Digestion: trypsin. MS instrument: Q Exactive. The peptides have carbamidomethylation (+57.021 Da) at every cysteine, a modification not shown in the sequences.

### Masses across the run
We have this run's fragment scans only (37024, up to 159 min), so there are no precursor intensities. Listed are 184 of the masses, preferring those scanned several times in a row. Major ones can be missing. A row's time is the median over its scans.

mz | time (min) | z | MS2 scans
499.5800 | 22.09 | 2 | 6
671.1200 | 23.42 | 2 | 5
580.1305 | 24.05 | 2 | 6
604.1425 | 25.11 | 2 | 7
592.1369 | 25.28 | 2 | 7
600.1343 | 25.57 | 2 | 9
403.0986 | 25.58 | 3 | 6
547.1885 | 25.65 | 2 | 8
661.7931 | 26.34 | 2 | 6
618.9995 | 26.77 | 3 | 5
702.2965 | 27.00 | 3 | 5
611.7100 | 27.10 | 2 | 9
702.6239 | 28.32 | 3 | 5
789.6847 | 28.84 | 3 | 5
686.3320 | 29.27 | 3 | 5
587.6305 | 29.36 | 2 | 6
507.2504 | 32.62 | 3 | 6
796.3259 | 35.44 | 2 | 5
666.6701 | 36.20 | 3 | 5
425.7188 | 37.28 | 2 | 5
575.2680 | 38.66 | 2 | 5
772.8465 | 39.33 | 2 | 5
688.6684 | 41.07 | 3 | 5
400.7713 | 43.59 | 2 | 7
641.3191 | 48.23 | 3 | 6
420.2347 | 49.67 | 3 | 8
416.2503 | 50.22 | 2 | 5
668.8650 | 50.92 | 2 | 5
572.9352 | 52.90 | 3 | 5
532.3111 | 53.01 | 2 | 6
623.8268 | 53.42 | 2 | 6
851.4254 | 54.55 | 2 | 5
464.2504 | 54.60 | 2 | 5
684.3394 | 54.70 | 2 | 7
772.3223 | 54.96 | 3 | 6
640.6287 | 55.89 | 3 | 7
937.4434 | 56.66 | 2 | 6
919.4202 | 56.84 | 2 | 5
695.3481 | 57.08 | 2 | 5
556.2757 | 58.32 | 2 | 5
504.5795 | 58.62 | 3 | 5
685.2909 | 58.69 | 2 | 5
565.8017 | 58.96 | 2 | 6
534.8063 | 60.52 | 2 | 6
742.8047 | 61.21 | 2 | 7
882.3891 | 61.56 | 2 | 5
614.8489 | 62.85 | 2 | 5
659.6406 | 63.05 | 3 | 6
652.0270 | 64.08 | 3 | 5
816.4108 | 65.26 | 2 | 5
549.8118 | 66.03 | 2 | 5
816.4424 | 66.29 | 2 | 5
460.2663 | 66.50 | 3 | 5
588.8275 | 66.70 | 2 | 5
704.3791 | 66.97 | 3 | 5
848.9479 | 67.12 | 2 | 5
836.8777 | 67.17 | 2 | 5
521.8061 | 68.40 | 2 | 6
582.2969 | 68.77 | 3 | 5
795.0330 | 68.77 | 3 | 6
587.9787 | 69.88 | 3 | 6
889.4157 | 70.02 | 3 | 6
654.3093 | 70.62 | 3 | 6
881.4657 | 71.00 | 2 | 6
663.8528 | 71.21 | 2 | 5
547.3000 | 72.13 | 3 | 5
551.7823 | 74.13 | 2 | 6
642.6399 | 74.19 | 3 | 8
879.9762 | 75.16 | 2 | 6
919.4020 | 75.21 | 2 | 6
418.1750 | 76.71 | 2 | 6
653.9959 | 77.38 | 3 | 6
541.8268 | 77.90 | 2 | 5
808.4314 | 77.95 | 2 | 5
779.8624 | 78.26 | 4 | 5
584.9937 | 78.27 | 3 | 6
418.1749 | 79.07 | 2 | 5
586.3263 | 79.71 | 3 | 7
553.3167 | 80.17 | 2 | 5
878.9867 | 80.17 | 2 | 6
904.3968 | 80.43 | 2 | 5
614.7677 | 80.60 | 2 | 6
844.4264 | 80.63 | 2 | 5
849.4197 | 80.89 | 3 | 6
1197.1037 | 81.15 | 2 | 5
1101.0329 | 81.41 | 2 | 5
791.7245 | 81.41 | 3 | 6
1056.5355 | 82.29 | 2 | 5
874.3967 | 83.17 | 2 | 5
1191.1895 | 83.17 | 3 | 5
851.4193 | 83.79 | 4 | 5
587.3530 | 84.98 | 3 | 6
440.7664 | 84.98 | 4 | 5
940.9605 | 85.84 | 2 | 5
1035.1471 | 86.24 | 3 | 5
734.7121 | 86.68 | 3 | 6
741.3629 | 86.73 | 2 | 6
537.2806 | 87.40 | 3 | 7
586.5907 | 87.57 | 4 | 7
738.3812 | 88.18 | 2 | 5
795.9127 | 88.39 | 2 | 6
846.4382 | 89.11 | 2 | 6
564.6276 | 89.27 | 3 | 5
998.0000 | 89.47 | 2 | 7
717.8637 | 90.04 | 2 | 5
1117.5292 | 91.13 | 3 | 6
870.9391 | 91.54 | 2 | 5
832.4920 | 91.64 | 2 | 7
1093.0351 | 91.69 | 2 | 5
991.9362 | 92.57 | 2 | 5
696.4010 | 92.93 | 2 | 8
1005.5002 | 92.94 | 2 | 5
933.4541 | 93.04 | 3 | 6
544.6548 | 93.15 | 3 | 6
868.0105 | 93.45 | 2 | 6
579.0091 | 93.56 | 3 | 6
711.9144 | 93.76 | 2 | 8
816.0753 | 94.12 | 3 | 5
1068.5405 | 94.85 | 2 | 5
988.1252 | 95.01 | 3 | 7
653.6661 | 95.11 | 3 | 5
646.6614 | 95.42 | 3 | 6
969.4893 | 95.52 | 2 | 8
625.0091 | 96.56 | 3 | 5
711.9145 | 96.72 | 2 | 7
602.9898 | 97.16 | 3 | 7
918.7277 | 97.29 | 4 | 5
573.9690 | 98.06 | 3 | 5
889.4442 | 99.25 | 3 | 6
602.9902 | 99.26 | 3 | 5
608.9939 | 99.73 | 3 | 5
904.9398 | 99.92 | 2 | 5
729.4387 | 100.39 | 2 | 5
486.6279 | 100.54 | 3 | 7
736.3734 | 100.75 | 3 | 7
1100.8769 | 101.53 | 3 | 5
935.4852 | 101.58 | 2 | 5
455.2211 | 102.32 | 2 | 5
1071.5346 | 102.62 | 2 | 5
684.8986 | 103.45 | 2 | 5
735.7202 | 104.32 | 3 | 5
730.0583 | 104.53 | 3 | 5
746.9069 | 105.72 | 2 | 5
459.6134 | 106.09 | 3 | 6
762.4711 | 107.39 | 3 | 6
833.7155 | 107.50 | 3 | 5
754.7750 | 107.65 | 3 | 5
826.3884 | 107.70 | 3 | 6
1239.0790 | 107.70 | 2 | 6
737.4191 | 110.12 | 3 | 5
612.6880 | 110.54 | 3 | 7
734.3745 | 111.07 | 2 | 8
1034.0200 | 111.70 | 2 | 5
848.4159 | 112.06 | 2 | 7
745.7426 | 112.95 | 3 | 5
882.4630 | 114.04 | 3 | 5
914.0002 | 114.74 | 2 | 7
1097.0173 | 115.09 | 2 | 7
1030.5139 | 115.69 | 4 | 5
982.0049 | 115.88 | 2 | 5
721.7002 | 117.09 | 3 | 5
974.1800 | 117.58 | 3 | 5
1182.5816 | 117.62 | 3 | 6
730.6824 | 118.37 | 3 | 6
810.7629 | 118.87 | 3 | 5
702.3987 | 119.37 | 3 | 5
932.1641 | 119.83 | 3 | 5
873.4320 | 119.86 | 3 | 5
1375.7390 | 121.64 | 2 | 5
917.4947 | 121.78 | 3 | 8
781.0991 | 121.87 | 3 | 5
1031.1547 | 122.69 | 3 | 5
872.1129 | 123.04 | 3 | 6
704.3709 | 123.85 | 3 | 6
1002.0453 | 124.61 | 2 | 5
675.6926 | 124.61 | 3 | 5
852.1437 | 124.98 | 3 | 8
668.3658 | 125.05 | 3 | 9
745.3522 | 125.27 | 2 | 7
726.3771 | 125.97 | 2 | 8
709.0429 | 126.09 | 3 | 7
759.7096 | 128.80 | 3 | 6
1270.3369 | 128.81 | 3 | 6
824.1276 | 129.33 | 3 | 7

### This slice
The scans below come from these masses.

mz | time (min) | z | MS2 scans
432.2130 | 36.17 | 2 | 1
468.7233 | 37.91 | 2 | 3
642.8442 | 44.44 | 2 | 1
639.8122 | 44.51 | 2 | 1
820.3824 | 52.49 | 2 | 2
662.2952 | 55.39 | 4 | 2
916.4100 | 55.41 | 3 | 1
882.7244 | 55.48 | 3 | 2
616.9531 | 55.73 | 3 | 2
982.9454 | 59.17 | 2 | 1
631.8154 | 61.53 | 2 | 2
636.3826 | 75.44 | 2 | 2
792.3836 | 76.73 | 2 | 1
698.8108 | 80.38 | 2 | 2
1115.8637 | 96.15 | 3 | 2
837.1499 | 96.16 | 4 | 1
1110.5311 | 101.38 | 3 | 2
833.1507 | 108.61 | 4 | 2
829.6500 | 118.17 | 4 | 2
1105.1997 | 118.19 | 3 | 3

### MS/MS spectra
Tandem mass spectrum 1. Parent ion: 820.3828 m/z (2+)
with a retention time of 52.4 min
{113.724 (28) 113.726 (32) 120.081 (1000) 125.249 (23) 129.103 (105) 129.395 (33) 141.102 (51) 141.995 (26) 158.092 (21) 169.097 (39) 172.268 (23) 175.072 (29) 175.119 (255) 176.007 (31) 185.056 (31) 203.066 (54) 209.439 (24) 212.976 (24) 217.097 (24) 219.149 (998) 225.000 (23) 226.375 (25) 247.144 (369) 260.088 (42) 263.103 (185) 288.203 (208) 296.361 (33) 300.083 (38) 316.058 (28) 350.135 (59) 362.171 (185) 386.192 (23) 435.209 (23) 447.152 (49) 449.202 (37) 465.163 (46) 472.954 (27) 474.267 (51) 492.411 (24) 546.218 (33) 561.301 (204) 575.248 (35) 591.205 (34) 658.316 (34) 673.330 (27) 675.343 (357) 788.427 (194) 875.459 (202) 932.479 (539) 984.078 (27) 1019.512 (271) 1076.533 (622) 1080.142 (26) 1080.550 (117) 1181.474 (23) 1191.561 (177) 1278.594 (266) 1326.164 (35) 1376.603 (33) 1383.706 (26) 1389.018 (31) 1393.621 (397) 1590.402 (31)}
Matches:
* VFDSDGSGSINSGELR [0.99]
Interpreted peaks: 120.081 = imm F | 158.092 = y1-NH3 | 175.072 = DS-CO internal | 175.119 = y1 | 185.056 = DS-H2O internal | 203.066 = DS internal | 219.149 = a2 | 247.144 = b2 | 260.088 = SDG internal | 263.103 = FD internal | 288.203 = y2 | 350.135 = FDS internal | 362.171 = b3 | 449.202 = b4 | 465.163 = FDSD internal | 474.267 = y4 | 546.218 = b5-H2O | 561.301 = y5 | 658.316 = y6-NH3 | 675.343 = y6 | 788.427 = y7 | 875.459 = y8 | 932.479 = y9 | 1019.512 = y10 | 1076.533 = y11 | 1191.561 = y12 | 1278.594 = y13 | 1376.603 = y14-NH3 | 1393.621 = y14

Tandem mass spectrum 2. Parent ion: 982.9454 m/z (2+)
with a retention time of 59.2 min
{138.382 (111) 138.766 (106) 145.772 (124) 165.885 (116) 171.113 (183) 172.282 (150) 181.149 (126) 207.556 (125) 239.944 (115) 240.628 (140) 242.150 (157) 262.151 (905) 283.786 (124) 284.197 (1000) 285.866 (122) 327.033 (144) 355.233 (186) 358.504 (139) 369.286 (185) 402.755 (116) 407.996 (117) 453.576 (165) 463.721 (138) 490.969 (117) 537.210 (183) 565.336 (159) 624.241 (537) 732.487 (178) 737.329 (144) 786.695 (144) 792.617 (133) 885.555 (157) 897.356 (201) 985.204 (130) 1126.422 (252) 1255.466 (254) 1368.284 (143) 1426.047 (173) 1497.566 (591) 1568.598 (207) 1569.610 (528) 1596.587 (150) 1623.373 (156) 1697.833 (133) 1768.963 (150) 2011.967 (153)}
Matches:
* IGIIANNENDCLTCDSR [0.90]
Interpreted peaks: 171.113 = b2 | 262.151 = y2 | 284.197 = b3 | 355.233 = GIIA internal | 537.210 = y4 | 565.336 = b6-NH3 | 1497.566 = y12 | 1568.598 = y13

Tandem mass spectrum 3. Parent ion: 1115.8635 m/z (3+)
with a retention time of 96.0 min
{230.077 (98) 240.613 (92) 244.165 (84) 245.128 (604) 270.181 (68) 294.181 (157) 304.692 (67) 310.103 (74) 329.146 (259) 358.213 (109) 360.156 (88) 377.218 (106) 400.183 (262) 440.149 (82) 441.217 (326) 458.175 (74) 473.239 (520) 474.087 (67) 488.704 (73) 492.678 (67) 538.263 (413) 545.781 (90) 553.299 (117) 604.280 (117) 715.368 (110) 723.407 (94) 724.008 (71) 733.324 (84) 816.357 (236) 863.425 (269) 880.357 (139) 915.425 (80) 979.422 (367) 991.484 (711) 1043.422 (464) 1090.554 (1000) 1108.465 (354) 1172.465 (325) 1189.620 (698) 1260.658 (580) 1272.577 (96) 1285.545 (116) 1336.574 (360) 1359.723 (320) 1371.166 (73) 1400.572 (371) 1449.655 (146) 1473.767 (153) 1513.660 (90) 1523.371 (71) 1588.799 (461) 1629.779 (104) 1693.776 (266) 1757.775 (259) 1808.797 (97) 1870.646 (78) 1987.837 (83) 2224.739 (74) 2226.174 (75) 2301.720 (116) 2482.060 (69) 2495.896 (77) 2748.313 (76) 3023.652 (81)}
Matches:
* ASLEHPEVQVVAVNDPFIDLEYM[+15.9949]EYM[+15.9949]FK [0.99]
Interpreted peaks: 230.077 = ND internal | 244.165 = a3 | 245.128 = PF internal | 270.181 = VVA internal | 294.181 = y2 | 329.146 = VND internal | 358.213 = PFI internal | 360.156 = DPF internal | 377.218 = y3-CH4SO | 400.183 = AVND internal | 440.149 = EYM[+15.9949] internal | 441.217 = y3 | 458.175 = YM[+15.9949]F internal | 473.239 = DPFI internal | 538.263 = b5 | 545.781 = b10^2 | 553.299 = PEVQV internal | 604.280 = y4 | 715.368 = PFIDLE internal | 733.324 = y5 | 816.357 = y6-CH4SO | 863.425 = b8 | 880.357 = y6 | 979.422 = y7-CH4SO | 991.484 = b9 | 1043.422 = y7 | 1090.554 = b10 | 1108.465 = y8-CH4SO | 1172.465 = y8 | 1189.620 = b11 | 1260.658 = b12 | 1285.545 = y9 | 1336.574 = y10-CH4SO | 1359.723 = b13 | 1400.572 = y10 | 1449.655 = y11-CH4SO | 1473.767 = b14 | 1513.660 = y11 | 1588.799 = b15 | 1693.776 = y13-CH4SO | 1757.775 = y13

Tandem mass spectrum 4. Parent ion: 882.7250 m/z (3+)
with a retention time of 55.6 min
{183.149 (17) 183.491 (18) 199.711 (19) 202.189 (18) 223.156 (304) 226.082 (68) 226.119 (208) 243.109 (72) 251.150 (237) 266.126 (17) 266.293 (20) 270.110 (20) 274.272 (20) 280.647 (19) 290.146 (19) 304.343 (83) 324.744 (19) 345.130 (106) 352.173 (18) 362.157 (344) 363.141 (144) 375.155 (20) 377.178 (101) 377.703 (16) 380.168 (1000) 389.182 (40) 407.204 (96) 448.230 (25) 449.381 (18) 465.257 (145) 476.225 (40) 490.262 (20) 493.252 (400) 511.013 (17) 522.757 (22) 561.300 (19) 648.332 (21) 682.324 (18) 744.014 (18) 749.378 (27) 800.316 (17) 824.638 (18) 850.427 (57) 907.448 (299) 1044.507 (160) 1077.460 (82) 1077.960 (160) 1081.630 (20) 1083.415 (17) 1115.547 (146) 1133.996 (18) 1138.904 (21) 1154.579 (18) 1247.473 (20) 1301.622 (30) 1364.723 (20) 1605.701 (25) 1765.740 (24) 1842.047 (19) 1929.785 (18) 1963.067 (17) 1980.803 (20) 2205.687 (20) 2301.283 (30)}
Matches:
* NQHIPQYCGSCWAHGTTSALSDR [0.99]
Interpreted peaks: 223.156 = HI-CO internal | 226.082 = b2-NH3 | 226.119 = PQ internal | 243.109 = b2 | 251.150 = HI internal | 266.126 = QH internal | 290.146 = y2 | 352.173 = a3 | 362.157 = b3-H2O | 363.141 = b3-NH3 | 377.178 = y3 | 380.168 = b3 | 389.182 = PQY internal | 465.257 = a4 | 476.225 = b4-NH3 | 490.262 = y4 | 493.252 = b4 | 522.757 = y10^2 | 561.300 = y5 | 648.332 = y6 | 749.378 = y7 | 850.427 = y8 | 907.448 = y9 | 1044.507 = y10 | 1077.460 = y19^2 | 1077.960 = y19^2+i | 1115.547 = y11 | 1133.996 = y20^2 | 1301.622 = y12 | 1605.701 = y15 | 1765.740 = y16

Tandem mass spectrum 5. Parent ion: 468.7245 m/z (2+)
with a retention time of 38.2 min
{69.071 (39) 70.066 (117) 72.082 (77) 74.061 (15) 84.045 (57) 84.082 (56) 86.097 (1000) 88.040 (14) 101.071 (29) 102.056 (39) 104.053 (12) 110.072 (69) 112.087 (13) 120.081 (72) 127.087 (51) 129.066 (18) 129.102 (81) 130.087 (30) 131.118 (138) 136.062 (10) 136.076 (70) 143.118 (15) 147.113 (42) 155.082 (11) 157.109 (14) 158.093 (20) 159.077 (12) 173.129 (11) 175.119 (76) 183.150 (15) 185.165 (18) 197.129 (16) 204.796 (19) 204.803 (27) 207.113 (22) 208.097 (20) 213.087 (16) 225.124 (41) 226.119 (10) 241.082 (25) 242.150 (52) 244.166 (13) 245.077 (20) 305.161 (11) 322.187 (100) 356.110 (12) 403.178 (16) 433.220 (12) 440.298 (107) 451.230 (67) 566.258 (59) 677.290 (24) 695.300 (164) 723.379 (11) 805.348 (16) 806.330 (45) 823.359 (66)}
Matches:
* IQEDEFR [0.99]
Interpreted peaks: 84.045 = imm E-H2O | 86.097 = imm L/I | 88.040 = imm D | 101.071 = imm Q | 102.056 = imm E | 112.087 = imm R-NH3 | 120.081 = imm F | 157.109 = y1-H2O | 158.093 = y1-NH3 | 175.119 = y1 | 225.124 = b2-NH3 | 242.150 = b2 | 245.077 = ED internal | 305.161 = y2-NH3 | 322.187 = y2 | 403.178 = y6-H2O^2 | 433.220 = y3-H2O | 451.230 = y3 | 566.258 = y4 | 677.290 = y5-H2O | 695.300 = y5 | 805.348 = y6-H2O | 806.330 = y6-NH3 | 823.359 = y6

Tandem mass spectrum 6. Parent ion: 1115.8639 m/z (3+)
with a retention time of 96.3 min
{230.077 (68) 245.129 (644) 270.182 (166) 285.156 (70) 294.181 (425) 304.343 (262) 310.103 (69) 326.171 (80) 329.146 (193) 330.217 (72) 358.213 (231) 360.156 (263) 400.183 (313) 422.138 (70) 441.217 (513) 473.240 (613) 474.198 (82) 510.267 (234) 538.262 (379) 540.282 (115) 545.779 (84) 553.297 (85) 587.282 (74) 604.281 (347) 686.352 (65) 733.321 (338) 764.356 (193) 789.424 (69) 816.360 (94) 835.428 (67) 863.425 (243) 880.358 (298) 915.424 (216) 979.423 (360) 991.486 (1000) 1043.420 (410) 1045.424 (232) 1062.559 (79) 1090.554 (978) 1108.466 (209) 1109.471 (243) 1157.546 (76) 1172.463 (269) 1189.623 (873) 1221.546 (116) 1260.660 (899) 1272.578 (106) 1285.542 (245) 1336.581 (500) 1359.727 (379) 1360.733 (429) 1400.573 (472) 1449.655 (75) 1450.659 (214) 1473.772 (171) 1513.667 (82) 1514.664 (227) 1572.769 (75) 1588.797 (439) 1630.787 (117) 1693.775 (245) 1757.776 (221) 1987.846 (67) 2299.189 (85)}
The same precursor as scan 3 and at about the same time. The peaks in common include scan 3's y5, y6, y7, y8, y9, y10, y11 and y13.
Matches:
* ASLEHPEVQVVAVNDPFIDLEYM[+15.9949]EYM[+15.9949]FK [0.99]
Interpreted peaks: 230.077 = ND internal | 245.129 = PF internal | 270.182 = VVA internal | 285.156 = AVN internal | 294.181 = y2 | 326.171 = PEV internal | 329.146 = VND internal | 358.213 = PFI internal | 360.156 = DPF internal | 400.183 = AVND internal | 441.217 = y3 | 473.240 = DPFI internal | 474.198 = NDPF internal | 510.267 = a5 | 538.262 = b5 | 540.282 = y4-CH4SO | 545.779 = b10^2 | 553.297 = PEVQV internal | 604.281 = y4 | 733.321 = y5 | 764.356 = b7 | 816.360 = y6-CH4SO | 835.428 = a8 | 863.425 = b8 | 880.358 = y6 | 979.423 = y7-CH4SO | 991.486 = b9 | 1043.420 = y7 | 1062.559 = a10 | 1090.554 = b10 | 1108.466 = y8-CH4SO | 1109.471 = y8-CH4SO+i | 1172.463 = y8 | 1189.623 = b11 | 1221.546 = y9-CH4SO | 1260.660 = b12 | 1285.542 = y9 | 1336.581 = y10-CH4SO | 1359.727 = b13 | 1360.733 = b13+i | 1400.573 = y10 | 1449.655 = y11-CH4SO | 1473.772 = b14 | 1513.667 = y11 | 1588.797 = b15 | 1693.775 = y13-CH4SO | 1757.776 = y13

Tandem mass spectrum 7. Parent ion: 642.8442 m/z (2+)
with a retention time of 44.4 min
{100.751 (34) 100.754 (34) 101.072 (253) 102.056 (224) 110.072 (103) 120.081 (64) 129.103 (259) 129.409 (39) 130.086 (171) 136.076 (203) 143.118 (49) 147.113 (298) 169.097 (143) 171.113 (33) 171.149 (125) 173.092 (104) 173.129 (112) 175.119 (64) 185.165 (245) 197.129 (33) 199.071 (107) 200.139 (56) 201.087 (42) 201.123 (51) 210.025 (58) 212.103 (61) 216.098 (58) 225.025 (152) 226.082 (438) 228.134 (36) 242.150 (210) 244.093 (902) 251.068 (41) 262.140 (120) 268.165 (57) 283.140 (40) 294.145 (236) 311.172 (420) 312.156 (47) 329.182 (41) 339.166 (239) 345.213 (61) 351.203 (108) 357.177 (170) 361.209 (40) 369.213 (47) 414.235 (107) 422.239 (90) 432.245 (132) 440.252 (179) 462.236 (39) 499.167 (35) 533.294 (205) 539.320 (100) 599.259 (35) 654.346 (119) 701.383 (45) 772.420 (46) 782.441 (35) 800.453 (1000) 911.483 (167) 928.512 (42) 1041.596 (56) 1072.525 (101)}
Matches:
* ENIQPAVTAVDK [0.99]
Interpreted peaks: 101.072 = imm Q | 102.056 = a1 | 129.103 = y1-H2O | 130.086 = y1-NH3 | 143.118 = AV-CO internal | 147.113 = y1 | 169.097 = PA internal | 171.113 = AV internal | 173.092 = TA internal | 173.129 = VT-CO internal | 200.139 = NI-CO internal | 201.123 = VT internal | 216.098 = a2 | 226.082 = b2-H2O | 228.134 = NI internal | 242.150 = IQ internal | 244.093 = b2 | 262.140 = y2 | 268.165 = PAV internal | 329.182 = a3 | 339.166 = b3-H2O | 357.177 = b3 | 361.209 = y3 | 369.213 = PAVT internal | 414.235 = y4-H2O | 432.245 = y4 | 440.252 = PAVTA internal | 533.294 = y5 | 539.320 = PAVTAV internal | 782.441 = y8-H2O | 800.453 = y8 | 911.483 = y9-NH3 | 928.512 = y9 | 1041.596 = y10

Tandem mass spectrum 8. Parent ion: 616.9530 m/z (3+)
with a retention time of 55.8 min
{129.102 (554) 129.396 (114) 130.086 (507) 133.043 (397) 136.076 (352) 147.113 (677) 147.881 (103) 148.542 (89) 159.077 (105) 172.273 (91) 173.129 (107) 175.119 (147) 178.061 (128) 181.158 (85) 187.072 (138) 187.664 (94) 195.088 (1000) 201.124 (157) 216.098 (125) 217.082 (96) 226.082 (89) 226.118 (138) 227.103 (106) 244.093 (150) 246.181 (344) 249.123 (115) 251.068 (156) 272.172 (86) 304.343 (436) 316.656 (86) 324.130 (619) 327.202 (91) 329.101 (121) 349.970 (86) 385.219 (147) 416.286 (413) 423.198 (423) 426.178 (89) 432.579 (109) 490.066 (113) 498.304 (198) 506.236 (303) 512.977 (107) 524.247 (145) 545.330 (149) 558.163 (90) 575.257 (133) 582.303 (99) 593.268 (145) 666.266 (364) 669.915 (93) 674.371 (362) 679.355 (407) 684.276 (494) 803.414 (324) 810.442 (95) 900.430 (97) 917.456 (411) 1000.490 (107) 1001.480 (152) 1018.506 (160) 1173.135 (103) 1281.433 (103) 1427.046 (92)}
Matches:
* GHEVTCFTNEEEGLVK [0.99]
Interpreted peaks: 129.102 = y1-H2O | 130.086 = y1-NH3 | 133.043 = imm C(cam) | 147.113 = y1 | 159.077 = EG-CO internal | 173.129 = VT-CO internal | 187.072 = EG internal | 195.088 = b2 | 201.124 = VT internal | 216.098 = TN internal | 226.082 = NE-H2O internal | 244.093 = NE internal | 246.181 = y2 | 249.123 = FT internal | 324.130 = b3 | 416.286 = y4 | 423.198 = b4 | 506.236 = b5-H2O | 524.247 = b5 | 545.330 = y5 | 666.266 = b6-H2O | 674.371 = y6 | 684.276 = b6 | 803.414 = y7 | 900.430 = y8-NH3 | 917.456 = y8 | 1000.490 = y9-H2O | 1001.480 = y9-NH3 | 1018.506 = y9

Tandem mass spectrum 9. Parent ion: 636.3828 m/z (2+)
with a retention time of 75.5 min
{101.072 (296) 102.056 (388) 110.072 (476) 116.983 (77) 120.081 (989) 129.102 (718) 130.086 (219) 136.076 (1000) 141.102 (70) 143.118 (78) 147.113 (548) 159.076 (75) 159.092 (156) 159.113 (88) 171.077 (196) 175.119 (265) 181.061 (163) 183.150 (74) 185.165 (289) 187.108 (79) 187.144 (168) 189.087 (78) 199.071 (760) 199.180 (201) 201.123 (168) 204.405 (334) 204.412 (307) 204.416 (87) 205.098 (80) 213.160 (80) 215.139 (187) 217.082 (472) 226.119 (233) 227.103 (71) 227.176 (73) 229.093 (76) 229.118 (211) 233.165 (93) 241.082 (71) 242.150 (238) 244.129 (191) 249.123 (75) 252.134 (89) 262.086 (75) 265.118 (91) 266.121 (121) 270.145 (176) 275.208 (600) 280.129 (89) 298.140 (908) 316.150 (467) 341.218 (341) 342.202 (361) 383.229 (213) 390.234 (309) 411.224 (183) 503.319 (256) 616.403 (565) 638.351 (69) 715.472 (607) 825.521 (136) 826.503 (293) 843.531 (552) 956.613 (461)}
Matches:
* ESVIQVLIDKK [0.99]
Interpreted peaks: 101.072 = imm Q | 102.056 = a1 | 129.102 = y1-H2O | 130.086 = y1-NH3 | 147.113 = y1 | 159.113 = SV-CO internal | 185.165 = VI-CO internal | 187.108 = SV internal | 189.087 = a2 | 199.071 = b2-H2O | 199.180 = LI-CO internal | 201.123 = ID-CO internal | 213.160 = VI internal | 217.082 = b2 | 227.176 = LI internal | 229.118 = ID internal | 242.150 = IQ internal | 244.129 = DK internal | 275.208 = y2 | 298.140 = b3-H2O | 316.150 = b3 | 341.218 = VIQ internal | 342.202 = LID internal | 390.234 = y3 | 411.224 = b4-H2O | 503.319 = y4 | 616.403 = y5 | 638.351 = b6-H2O | 715.472 = y6 | 825.521 = y7-H2O | 826.503 = y7-NH3 | 843.531 = y7 | 956.613 = y8

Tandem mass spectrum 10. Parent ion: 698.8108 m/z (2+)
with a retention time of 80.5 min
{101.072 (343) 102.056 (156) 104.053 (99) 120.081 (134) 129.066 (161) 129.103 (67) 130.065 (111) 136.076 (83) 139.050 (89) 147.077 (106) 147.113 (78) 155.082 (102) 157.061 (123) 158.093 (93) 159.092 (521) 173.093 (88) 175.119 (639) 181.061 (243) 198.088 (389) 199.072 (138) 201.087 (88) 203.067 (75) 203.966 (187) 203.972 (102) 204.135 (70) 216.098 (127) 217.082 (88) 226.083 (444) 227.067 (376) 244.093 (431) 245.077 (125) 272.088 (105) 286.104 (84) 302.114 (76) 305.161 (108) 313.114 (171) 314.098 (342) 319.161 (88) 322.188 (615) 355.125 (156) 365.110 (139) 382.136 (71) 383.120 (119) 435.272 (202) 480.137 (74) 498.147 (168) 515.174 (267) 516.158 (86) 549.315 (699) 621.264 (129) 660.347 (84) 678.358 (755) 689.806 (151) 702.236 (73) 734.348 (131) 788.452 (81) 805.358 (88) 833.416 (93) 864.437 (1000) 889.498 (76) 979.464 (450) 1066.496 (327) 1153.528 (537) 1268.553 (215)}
Matches:
* QDSSDWENIFR [0.99]
Interpreted peaks: 101.072 = a1 | 102.056 = imm E | 120.081 = imm F | 158.093 = y1-NH3 | 159.092 = imm W | 175.119 = y1 | 203.067 = DS internal | 216.098 = a2 | 226.083 = b2-H2O | 227.067 = b2-NH3 | 244.093 = b2 | 302.114 = DW internal | 305.161 = y2-NH3 | 313.114 = b3-H2O | 314.098 = b3-NH3 | 322.188 = y2 | 435.272 = y3 | 515.174 = b5-H2O | 516.158 = b5-NH3 | 549.315 = y4 | 660.347 = y5-H2O | 678.358 = y5 | 689.806 = p-H2O^2 | 702.236 = b6-NH3 | 864.437 = y6 | 979.464 = y7 | 1066.496 = y8 | 1153.528 = y9 | 1268.553 = y10
Looks chimeric with: GYRDEIVSGETTLQELASK (3+, m/z 699.36): 147.113 = y1 | 621.264 = b5 | 734.348 = b6 | 788.452 = y7 | 833.416 = b7 | 889.498 = y8

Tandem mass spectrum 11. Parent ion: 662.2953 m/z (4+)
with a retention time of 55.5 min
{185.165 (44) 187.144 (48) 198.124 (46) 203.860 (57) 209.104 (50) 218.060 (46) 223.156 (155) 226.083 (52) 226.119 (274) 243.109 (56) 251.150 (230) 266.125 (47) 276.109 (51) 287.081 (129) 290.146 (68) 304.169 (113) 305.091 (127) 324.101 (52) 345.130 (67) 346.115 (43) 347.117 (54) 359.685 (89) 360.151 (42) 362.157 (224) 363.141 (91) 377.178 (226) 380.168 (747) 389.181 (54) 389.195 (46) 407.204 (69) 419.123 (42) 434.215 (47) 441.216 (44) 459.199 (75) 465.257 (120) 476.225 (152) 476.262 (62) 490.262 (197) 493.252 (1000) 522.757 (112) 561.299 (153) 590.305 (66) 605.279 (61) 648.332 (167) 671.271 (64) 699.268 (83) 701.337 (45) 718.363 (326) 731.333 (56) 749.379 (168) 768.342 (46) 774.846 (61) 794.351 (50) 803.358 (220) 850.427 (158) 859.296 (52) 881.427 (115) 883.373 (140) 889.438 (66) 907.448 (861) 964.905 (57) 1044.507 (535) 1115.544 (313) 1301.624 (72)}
Same neutral mass as scan 4, at another charge and at about the same time. Shared peaks include scan 4's y6, y7, y8, y9, y10, y10^2, y11 and y12.
Matches:
* NQHIPQYCGSCWAHGTTSALSDR [0.99]
Interpreted peaks: 198.124 = PQ-CO internal | 209.104 = AH internal | 218.060 = CG internal | 223.156 = HI-CO internal | 226.083 = b2-NH3 | 226.119 = PQ internal | 243.109 = b2 | 251.150 = HI internal | 266.125 = QH internal | 287.081 = CGS-H2O internal | 290.146 = y2 | 305.091 = CGS internal | 324.101 = YC internal | 347.117 = CW internal | 359.685 = b6^2 | 360.151 = y3-NH3 | 362.157 = b3-H2O | 363.141 = b3-NH3 | 377.178 = y3 | 380.168 = b3 | 389.181 = PQY internal | 441.216 = b7^2 | 465.257 = a4 | 476.225 = b4-NH3 | 476.262 = QHIP internal | 490.262 = y4 | 493.252 = b4 | 522.757 = y10^2 | 561.299 = y5 | 590.305 = b5 | 648.332 = y6 | 701.337 = b6-NH3 | 718.363 = b6 | 731.333 = y13^2 | 749.379 = y7 | 774.846 = y14^2 | 794.351 = y15-H2O^2 | 803.358 = y15^2 | 850.427 = y8 | 881.427 = b7 | 883.373 = y16^2 | 889.438 = y9-H2O | 907.448 = y9 | 964.905 = y17^2 | 1044.507 = y10 | 1115.544 = y11 | 1301.624 = y12

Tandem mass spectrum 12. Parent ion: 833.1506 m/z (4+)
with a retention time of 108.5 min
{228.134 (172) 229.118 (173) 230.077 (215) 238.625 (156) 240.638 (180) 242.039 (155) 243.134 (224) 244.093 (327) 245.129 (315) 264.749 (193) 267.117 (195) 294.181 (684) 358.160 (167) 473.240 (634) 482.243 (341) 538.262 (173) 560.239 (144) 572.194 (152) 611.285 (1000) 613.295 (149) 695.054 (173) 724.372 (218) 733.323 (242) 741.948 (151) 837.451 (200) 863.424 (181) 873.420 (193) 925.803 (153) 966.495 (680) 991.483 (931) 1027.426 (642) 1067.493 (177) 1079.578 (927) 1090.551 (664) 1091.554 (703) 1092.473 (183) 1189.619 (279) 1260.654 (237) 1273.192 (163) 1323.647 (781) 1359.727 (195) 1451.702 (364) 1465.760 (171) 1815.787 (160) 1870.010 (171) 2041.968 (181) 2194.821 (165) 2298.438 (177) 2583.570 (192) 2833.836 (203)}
Compared with scan 3, the neutral mass is about 16.00 Da lighter. The peaks in common include that scan's b8, b9, b10, b11, b12, b13, y2 and y5. Moved by the same mass: that scan's y7 to 1027.426.
Matches:
* ASLEHPEVQVVAVNDPFIDLEYMEYM[+15.9949]FK [0.80]
* ASLEHPEVQVVAVNDPFIDLEYM[+15.9949]EYMFK [0.05]
Interpreted peaks (first sequence): 294.181 = y2 | 358.160 = y5-H2O^2 | 473.240 = DPFI internal | 538.262 = b5 | 733.323 = y5 | 863.424 = b8 | 991.483 = b9 | 1027.426 = y7 | 1090.551 = b10 | 1091.554 = b10+i | 1092.473 = y8-CH4SO | 1189.619 = b11 | 1260.654 = b12 | 1359.727 = b13

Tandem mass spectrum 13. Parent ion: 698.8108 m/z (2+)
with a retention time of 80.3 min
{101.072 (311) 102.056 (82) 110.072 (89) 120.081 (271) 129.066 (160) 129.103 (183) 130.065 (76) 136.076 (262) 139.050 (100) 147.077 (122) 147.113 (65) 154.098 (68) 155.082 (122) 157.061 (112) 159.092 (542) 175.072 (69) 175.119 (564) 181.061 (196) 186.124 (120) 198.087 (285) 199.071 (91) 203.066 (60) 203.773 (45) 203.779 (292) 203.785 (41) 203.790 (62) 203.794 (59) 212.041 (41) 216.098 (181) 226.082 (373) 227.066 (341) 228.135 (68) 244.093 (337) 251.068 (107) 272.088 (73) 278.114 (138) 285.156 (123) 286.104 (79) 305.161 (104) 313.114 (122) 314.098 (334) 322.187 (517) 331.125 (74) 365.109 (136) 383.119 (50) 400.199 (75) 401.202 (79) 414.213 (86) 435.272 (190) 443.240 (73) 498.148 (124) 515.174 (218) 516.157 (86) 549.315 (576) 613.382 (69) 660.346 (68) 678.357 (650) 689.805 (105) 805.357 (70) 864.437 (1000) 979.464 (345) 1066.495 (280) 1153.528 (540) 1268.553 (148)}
Same precursor as scan 10 and at about the same time. Shared peaks include scan 10's y3, y4, y5, y6, y7, y8, y9 and y10.
Matches:
* QDSSDWENIFR [0.99]
Interpreted peaks: 101.072 = a1 | 102.056 = imm E | 120.081 = imm F | 147.077 = SS-CO internal | 157.061 = SS-H2O internal | 159.092 = imm W | 175.072 = SS internal | 175.119 = y1 | 203.066 = DS internal | 216.098 = a2 | 226.082 = b2-H2O | 227.066 = b2-NH3 | 228.135 = NI internal | 244.093 = b2 | 305.161 = y2-NH3 | 313.114 = b3-H2O | 314.098 = b3-NH3 | 322.187 = y2 | 331.125 = b3 | 435.272 = y3 | 515.174 = b5-H2O | 516.157 = b5-NH3 | 549.315 = y4 | 660.346 = y5-H2O | 678.357 = y5 | 689.805 = p-H2O^2 | 864.437 = y6 | 979.464 = y7 | 1066.495 = y8 | 1153.528 = y9 | 1268.553 = y10

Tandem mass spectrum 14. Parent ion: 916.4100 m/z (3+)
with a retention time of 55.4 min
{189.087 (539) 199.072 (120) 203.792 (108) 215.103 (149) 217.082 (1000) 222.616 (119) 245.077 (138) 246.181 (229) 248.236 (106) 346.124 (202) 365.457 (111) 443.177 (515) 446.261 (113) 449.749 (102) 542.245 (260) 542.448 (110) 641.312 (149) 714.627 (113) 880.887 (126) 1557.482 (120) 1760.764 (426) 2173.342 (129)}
Matches:
* TDEPTEDVVPEEDEKEEEAEAEVK with an M+1 precursor [0.90]
Interpreted peaks: 189.087 = a2 | 199.072 = b2-H2O | 215.103 = DV internal | 217.082 = b2 | 245.077 = DE internal | 246.181 = y2 | 346.124 = b3 | 443.177 = b4 | 446.261 = y4 | 542.245 = PTEDV internal | 641.312 = PTEDVV internal | 880.887 = y15^2 | 1760.764 = y15

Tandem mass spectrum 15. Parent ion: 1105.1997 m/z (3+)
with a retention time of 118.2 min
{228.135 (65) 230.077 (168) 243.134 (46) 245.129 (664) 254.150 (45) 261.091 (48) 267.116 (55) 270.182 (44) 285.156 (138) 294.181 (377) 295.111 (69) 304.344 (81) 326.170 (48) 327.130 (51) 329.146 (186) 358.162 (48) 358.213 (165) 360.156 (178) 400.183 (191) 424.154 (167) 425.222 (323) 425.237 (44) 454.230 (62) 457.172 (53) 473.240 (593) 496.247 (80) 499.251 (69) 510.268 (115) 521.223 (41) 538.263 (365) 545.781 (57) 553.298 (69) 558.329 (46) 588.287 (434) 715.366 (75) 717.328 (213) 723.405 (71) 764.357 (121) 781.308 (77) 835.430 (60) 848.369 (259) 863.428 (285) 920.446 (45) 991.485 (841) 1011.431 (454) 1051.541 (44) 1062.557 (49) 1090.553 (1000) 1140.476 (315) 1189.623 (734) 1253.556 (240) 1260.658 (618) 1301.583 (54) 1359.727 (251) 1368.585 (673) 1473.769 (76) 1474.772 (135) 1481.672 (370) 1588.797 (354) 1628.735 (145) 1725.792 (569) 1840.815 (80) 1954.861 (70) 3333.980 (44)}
Against scan 3, this peptide measures about 31.99 Da lighter. The peaks in common include scan 3's b10, b10^2, b11, b12, b13, b14, b15 and y2. Shifted by that mass: scan 3's y6 to 848.369, y7 to 1011.431, y8 to 1140.476, y9 to 1253.556, y10 to 1368.585.
Matches:
* ASLEHPEVQVVAVNDPFIDLEYMEYMFK [0.99]
Interpreted peaks: 228.135 = VQ internal | 230.077 = ND internal | 243.134 = LE internal | 245.129 = PF internal | 254.150 = b3-H2O | 261.091 = ME internal | 267.116 = YM-CO internal | 270.182 = VVA internal | 285.156 = AVN internal | 294.181 = y2 | 295.111 = YM internal | 326.170 = PEV internal | 327.130 = NDP internal | 329.146 = VND internal | 358.162 = DLE internal | 358.213 = PFI internal | 360.156 = DPF internal | 400.183 = AVND internal | 424.154 = EYM internal | 425.222 = y3 | 454.230 = PEVQ internal | 473.240 = DPFI internal | 496.247 = b9^2 | 510.268 = a5 | 521.223 = DLEY internal | 538.263 = b5 | 545.781 = b10^2 | 553.298 = PEVQV internal | 588.287 = y4 | 715.366 = PFIDLE internal | 717.328 = y5 | 764.357 = b7 | 835.430 = a8 | 848.369 = y6 | 863.428 = b8 | 991.485 = b9 | 1011.431 = y7 | 1062.557 = a10 | 1090.553 = b10 | 1140.476 = y8 | 1189.623 = b11 | 1253.556 = y9 | 1260.658 = b12 | 1359.727 = b13 | 1368.585 = y10 | 1473.769 = b14 | 1481.672 = y11 | 1588.797 = b15 | 1628.735 = y12 | 1725.792 = y13 | 1840.815 = y14 | 1954.861 = y15

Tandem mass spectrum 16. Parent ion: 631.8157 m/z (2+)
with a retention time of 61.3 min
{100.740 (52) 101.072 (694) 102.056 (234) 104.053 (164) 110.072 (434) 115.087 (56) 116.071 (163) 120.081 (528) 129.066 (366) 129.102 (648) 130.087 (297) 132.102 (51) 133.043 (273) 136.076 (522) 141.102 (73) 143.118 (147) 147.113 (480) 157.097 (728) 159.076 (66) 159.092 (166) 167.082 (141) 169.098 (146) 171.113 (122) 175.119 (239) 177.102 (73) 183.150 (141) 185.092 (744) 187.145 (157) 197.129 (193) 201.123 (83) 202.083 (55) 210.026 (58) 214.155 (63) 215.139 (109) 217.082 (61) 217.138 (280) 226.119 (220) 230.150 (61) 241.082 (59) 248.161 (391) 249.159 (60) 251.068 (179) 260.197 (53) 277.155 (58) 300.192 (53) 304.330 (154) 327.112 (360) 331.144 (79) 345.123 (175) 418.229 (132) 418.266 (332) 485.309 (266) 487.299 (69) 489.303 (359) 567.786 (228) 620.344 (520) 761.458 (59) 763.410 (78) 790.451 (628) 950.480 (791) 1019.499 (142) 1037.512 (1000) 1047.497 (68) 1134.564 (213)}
Matches:
* GAPSCGLMAGLTK [0.99]
Interpreted peaks: 101.072 = a2 | 104.053 = imm M | 129.066 = b2 | 129.102 = y1-H2O | 130.087 = y1-NH3 | 133.043 = imm C(cam) | 141.102 = AP-CO internal | 143.118 = GL-CO internal | 147.113 = y1 | 157.097 = PS-CO internal | 167.082 = PS-H2O internal | 169.098 = AP internal | 171.113 = GL internal | 185.092 = PS internal | 187.145 = LT-CO internal | 197.129 = LT-H2O internal | 215.139 = LT internal | 226.119 = b3 | 230.150 = y2-H2O | 248.161 = y2 | 327.112 = PSC-H2O internal | 331.144 = CGL internal | 345.123 = PSC internal | 418.266 = y4 | 489.303 = y5 | 567.786 = y11^2 | 620.344 = y6 | 790.451 = y8 | 950.480 = y9 | 1019.499 = y10-H2O | 1037.512 = y10 | 1134.564 = y11

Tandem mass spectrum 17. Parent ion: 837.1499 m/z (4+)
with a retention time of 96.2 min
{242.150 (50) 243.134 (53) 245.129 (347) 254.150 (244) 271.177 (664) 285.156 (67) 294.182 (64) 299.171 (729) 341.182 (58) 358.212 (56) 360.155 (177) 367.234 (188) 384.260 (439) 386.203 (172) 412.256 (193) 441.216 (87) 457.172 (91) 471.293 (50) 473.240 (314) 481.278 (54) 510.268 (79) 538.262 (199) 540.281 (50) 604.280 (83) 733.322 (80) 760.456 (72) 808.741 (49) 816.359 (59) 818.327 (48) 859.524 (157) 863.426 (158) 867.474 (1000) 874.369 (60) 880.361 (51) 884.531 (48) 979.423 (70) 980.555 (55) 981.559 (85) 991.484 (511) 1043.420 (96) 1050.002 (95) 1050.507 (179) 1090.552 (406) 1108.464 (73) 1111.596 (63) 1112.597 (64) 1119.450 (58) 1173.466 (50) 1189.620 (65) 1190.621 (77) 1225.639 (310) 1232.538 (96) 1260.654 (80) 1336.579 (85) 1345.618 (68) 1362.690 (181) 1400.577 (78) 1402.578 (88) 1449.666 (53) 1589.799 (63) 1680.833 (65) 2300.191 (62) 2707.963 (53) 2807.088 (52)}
Same neutral mass as scan 6, in a different charge state and at about the same time. Recurring here: scan 6's b12, y2, y3, y4, y5, y6, y7 and y10.
Matches:
* ASLEHPEVQVVAVNDPFIDLEYM[+15.9949]EYM[+15.9949]FK [0.90]
Interpreted peaks: 254.150 = b3-H2O | 285.156 = AVN internal | 294.182 = y2 | 358.212 = PFI internal | 360.155 = DPF internal | 441.216 = y3 | 473.240 = DPFI internal | 538.262 = b5 | 540.281 = y4-CH4SO | 604.280 = y4 | 733.322 = y5 | 816.359 = y6-CH4SO | 863.426 = b8 | 880.361 = y6 | 979.423 = y7-CH4SO | 991.484 = b9 | 1043.420 = y7 | 1090.552 = b10 | 1108.464 = y8-CH4SO | 1189.620 = b11 | 1190.621 = b11+i | 1260.654 = b12 | 1336.579 = y10-CH4SO | 1400.577 = y10 | 1449.666 = y11-CH4SO
Looks chimeric with: GGALLSSTSGPGYHNMIPFLTSFR (3+, m/z 837.42): 299.171 = b4 | 412.256 = b5 | 510.268 = y4 | 867.474 = y7 | 980.555 = y8 | 1111.596 = y9 | 1225.639 = y10 | 1362.690 = y11

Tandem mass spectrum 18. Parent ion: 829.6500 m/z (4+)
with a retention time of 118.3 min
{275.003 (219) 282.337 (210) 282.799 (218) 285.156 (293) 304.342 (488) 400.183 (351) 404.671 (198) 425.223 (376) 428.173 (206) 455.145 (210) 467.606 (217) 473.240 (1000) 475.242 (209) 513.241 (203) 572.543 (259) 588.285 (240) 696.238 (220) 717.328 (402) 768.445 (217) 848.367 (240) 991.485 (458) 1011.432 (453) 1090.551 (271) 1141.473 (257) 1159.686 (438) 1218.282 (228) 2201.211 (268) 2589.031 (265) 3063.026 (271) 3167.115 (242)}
Matches:
* ASLEHPEVQVVAVN[+0.9840]DPFIDLEYMEYMFK with an M+1 precursor [0.55]
* ASLEHPEVQVVAVNDPFIDLEYMEYMFK with an M+2 precursor [0.35]
Interpreted peaks (first sequence): 425.223 = y3 | 473.240 = DPFI internal | 588.285 = y4 | 717.328 = y5 | 848.367 = y6 | 991.485 = b9 | 1011.432 = y7 | 1090.551 = b10

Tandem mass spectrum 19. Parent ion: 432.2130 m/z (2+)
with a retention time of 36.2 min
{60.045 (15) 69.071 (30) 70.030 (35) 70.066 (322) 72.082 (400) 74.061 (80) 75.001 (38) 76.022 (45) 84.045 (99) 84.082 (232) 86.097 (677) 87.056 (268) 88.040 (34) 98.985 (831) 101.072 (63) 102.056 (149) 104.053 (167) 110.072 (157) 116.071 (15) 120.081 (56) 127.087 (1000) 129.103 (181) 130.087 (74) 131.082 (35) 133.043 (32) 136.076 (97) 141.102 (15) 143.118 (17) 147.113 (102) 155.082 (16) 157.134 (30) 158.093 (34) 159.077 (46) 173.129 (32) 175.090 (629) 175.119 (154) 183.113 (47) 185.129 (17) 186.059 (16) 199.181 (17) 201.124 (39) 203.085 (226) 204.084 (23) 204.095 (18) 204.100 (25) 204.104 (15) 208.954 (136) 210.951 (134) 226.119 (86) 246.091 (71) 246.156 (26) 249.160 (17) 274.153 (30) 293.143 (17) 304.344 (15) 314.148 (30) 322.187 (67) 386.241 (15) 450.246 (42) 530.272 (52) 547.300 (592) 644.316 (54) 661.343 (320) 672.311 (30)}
Matches:
* AMNPQFR [0.99]
Interpreted peaks: 70.066 = imm P | 84.045 = imm Q-NH3 | 87.056 = imm N | 101.072 = imm Q | 104.053 = imm M | 120.081 = imm F | 158.093 = y1-NH3 | 175.090 = a2 | 175.119 = y1 | 203.085 = b2 | 274.153 = y4^2 | 322.187 = y2 | 450.246 = y3 | 530.272 = y4-NH3 | 547.300 = y4 | 644.316 = y5-NH3 | 661.343 = y5

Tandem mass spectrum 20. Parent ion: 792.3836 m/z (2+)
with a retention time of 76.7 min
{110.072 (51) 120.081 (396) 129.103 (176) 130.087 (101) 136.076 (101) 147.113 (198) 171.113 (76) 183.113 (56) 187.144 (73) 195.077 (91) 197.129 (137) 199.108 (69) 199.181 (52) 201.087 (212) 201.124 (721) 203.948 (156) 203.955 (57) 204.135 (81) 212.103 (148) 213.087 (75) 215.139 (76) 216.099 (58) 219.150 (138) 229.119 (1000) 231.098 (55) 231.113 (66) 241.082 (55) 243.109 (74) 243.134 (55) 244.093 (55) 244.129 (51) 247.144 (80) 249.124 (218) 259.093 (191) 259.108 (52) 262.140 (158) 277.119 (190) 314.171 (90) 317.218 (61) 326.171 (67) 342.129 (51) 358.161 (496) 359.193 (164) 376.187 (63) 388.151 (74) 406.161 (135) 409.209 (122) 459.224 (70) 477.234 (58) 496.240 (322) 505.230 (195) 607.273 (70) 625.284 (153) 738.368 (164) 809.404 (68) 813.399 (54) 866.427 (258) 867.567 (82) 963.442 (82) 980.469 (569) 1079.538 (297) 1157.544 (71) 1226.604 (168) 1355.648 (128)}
Matches:
* VEEFVNGALESFDK [0.99]
Interpreted peaks: 120.081 = imm F | 129.103 = y1-H2O | 130.087 = y1-NH3 | 147.113 = y1 | 201.124 = a2 | 215.139 = LE-CO internal | 219.150 = FV-CO internal | 229.119 = b2 | 231.098 = EE-CO internal | 241.082 = EE-H2O internal | 243.109 = NGA internal | 243.134 = LE internal | 244.129 = y2-H2O | 247.144 = FV internal | 249.124 = EF-CO internal | 259.093 = EE internal | 259.108 = EF-H2O internal | 262.140 = y2 | 277.119 = EF internal | 314.171 = ALE internal | 358.161 = b3 | 376.187 = EFV internal | 388.151 = EEF-H2O internal | 406.161 = EEF internal | 409.209 = y3 | 477.234 = a4 | 496.240 = y4 | 505.230 = b4 | 607.273 = y5-H2O | 625.284 = y5 | 738.368 = y6 | 809.404 = y7 | 866.427 = y8 | 963.442 = y9-NH3 | 980.469 = y9 | 1079.538 = y10 | 1157.544 = b11-H2O | 1226.604 = y11 | 1355.648 = y12

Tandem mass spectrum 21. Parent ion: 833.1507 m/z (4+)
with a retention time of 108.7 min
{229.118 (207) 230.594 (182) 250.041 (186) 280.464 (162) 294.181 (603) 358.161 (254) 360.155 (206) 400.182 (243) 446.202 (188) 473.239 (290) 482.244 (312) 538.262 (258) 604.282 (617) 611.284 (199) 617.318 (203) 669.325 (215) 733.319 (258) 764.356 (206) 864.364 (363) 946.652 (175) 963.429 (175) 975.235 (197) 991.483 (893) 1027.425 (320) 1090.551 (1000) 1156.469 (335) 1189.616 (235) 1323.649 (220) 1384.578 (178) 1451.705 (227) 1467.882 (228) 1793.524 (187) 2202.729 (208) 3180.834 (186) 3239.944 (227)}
Against scan 3, the neutral mass is about 15.99 Da lighter. The peaks in common include that scan's b5, b9, b10, b11, y2, y4 and y5. Shifted by that mass: that scan's y6 to 864.364, y7 to 1027.425, y8 to 1156.469, y10 to 1384.578.
Matches:
* ASLEHPEVQVVAVNDPFIDLEYMEYM[+15.9949]FK [0.90]
Interpreted peaks: 229.118 = EV internal | 294.181 = y2 | 358.161 = y5-H2O^2 | 360.155 = DPF internal | 400.182 = AVND internal | 473.239 = DPFI internal | 538.262 = b5 | 604.282 = y4 | 669.325 = y5-CH4SO | 733.319 = y5 | 764.356 = b7 | 864.364 = y6 | 963.429 = y7-CH4SO | 991.483 = b9 | 1027.425 = y7 | 1090.551 = b10 | 1156.469 = y8 | 1189.616 = b11 | 1384.578 = y10

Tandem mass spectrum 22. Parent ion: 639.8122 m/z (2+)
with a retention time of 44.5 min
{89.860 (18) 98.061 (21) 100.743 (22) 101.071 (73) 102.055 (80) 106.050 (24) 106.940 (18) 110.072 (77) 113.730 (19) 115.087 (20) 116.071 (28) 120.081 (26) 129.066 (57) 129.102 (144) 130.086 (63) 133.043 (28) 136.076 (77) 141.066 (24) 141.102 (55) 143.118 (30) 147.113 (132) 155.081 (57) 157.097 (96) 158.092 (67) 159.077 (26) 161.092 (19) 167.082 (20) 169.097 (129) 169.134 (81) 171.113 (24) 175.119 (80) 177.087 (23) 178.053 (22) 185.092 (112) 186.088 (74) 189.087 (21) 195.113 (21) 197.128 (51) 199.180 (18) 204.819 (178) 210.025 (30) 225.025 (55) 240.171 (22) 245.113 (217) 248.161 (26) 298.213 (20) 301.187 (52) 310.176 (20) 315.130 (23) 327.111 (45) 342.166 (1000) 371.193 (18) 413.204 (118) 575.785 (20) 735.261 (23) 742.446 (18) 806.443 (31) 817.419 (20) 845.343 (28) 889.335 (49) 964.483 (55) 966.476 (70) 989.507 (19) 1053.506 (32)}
Compared with scan 16, the neutral mass is about 15.99 Da heavier. Recurring here: scan 16's b2, y1 and y2. Moved by the same mass, divided by the ion's charge: scan 16's y8 to 806.443, y9 to 966.476, y10 to 1053.506, y11^2 to 575.785.
Matches:
* GAPSCGLM[+15.9949]AGLTK [0.90]
Interpreted peaks: 101.071 = a2 | 129.066 = b2 | 129.102 = y1-H2O | 130.086 = y1-NH3 | 133.043 = imm C(cam) | 147.113 = y1 | 248.161 = y2 | 575.785 = y11^2 | 742.446 = y8-CH4SO | 806.443 = y8 | 966.476 = y9 | 989.507 = y10-CH4SO | 1053.506 = y10

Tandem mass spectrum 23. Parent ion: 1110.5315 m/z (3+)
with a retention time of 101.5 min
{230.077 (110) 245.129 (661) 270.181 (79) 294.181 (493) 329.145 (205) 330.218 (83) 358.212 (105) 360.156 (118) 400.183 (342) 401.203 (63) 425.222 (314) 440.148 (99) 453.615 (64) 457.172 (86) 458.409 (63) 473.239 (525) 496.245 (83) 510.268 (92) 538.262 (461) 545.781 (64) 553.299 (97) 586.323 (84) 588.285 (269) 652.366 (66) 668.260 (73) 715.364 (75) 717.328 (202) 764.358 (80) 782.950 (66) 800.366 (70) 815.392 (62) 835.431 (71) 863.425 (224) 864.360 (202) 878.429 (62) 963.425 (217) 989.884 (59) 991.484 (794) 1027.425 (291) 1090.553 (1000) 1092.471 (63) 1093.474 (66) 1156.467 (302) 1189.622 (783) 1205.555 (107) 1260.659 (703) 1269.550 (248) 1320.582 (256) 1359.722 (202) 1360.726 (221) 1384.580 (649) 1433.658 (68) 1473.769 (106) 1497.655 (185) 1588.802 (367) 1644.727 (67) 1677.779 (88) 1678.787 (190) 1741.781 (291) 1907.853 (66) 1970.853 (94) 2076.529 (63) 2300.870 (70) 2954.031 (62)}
The same neutral mass as scan 21, in a different charge state, but 7 min earlier. A modification may sit on another residue here, which would move the fragments between the two sites. Shared peaks include that scan's b9, b10, b11, y2, y6, y7, y8 and y10.
Matches:
* ASLEHPEVQVVAVNDPFIDLEYM[+15.9949]EYMFK [0.99]
Interpreted peaks: 230.077 = ND internal | 245.129 = PF internal | 270.181 = VVA internal | 294.181 = y2 | 329.145 = VND internal | 358.212 = PFI internal | 360.156 = DPF internal | 400.183 = AVND internal | 401.203 = b4 | 425.222 = y3 | 440.148 = EYM[+15.9949] internal | 473.239 = DPFI internal | 496.245 = b9^2 | 510.268 = a5 | 538.262 = b5 | 545.781 = b10^2 | 553.299 = PEVQV internal | 586.323 = PFIDL internal | 588.285 = y4 | 652.366 = PEVQVV internal | 715.364 = PFIDLE internal | 717.328 = y5 | 764.358 = b7 | 800.366 = y6-CH4SO | 835.431 = a8 | 863.425 = b8 | 864.360 = y6 | 963.425 = y7-CH4SO | 991.484 = b9 | 1027.425 = y7 | 1090.553 = b10 | 1092.471 = y8-CH4SO | 1093.474 = y8-CH4SO+i | 1156.467 = y8 | 1189.622 = b11 | 1205.555 = y9-CH4SO | 1260.659 = b12 | 1269.550 = y9 | 1320.582 = y10-CH4SO | 1359.722 = b13 | 1360.726 = b13+i | 1384.580 = y10 | 1433.658 = y11-CH4SO | 1473.769 = b14 | 1497.655 = y11 | 1588.802 = b15 | 1644.727 = y12 | 1677.779 = y13-CH4SO | 1741.781 = y13 | 1970.853 = y15

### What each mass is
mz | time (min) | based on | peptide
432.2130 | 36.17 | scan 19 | AMNPQFR
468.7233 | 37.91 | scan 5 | IQEDEFR
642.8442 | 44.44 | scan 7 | ENIQPAVTAVDK
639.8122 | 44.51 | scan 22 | GAPSCGLM[+15.9949]AGLTK
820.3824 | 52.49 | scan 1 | VFDSDGSGSINSGELR
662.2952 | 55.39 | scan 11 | NQHIPQYCGSCWAHGTTSALSDR
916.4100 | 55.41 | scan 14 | TDEPTEDVVPEEDEKEEEAEAEVK with an M+1 precursor
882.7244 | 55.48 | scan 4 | NQHIPQYCGSCWAHGTTSALSDR
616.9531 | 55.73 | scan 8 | GHEVTCFTNEEEGLVK
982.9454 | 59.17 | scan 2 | IGIIANNENDCLTCDSR
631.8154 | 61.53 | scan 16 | GAPSCGLMAGLTK
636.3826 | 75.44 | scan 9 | ESVIQVLIDKK
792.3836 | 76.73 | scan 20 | VEEFVNGALESFDK
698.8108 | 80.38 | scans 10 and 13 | QDSSDWENIFR
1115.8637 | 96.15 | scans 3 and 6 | ASLEHPEVQVVAVNDPFIDLEYM[+15.9949]EYM[+15.9949]FK
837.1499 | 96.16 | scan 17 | ASLEHPEVQVVAVNDPFIDLEYM[+15.9949]EYM[+15.9949]FK
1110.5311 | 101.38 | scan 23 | ASLEHPEVQVVAVNDPFIDLEYM[+15.9949]EYMFK
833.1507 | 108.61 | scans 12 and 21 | ASLEHPEVQVVAVNDPFIDLEYMEYM[+15.9949]FK
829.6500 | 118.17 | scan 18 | ASLEHPEVQVVAVN[+0.9840]DPFIDLEYMEYMFK with an M+1 precursor (uncertain)
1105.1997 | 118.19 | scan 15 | ASLEHPEVQVVAVNDPFIDLEYMEYMFK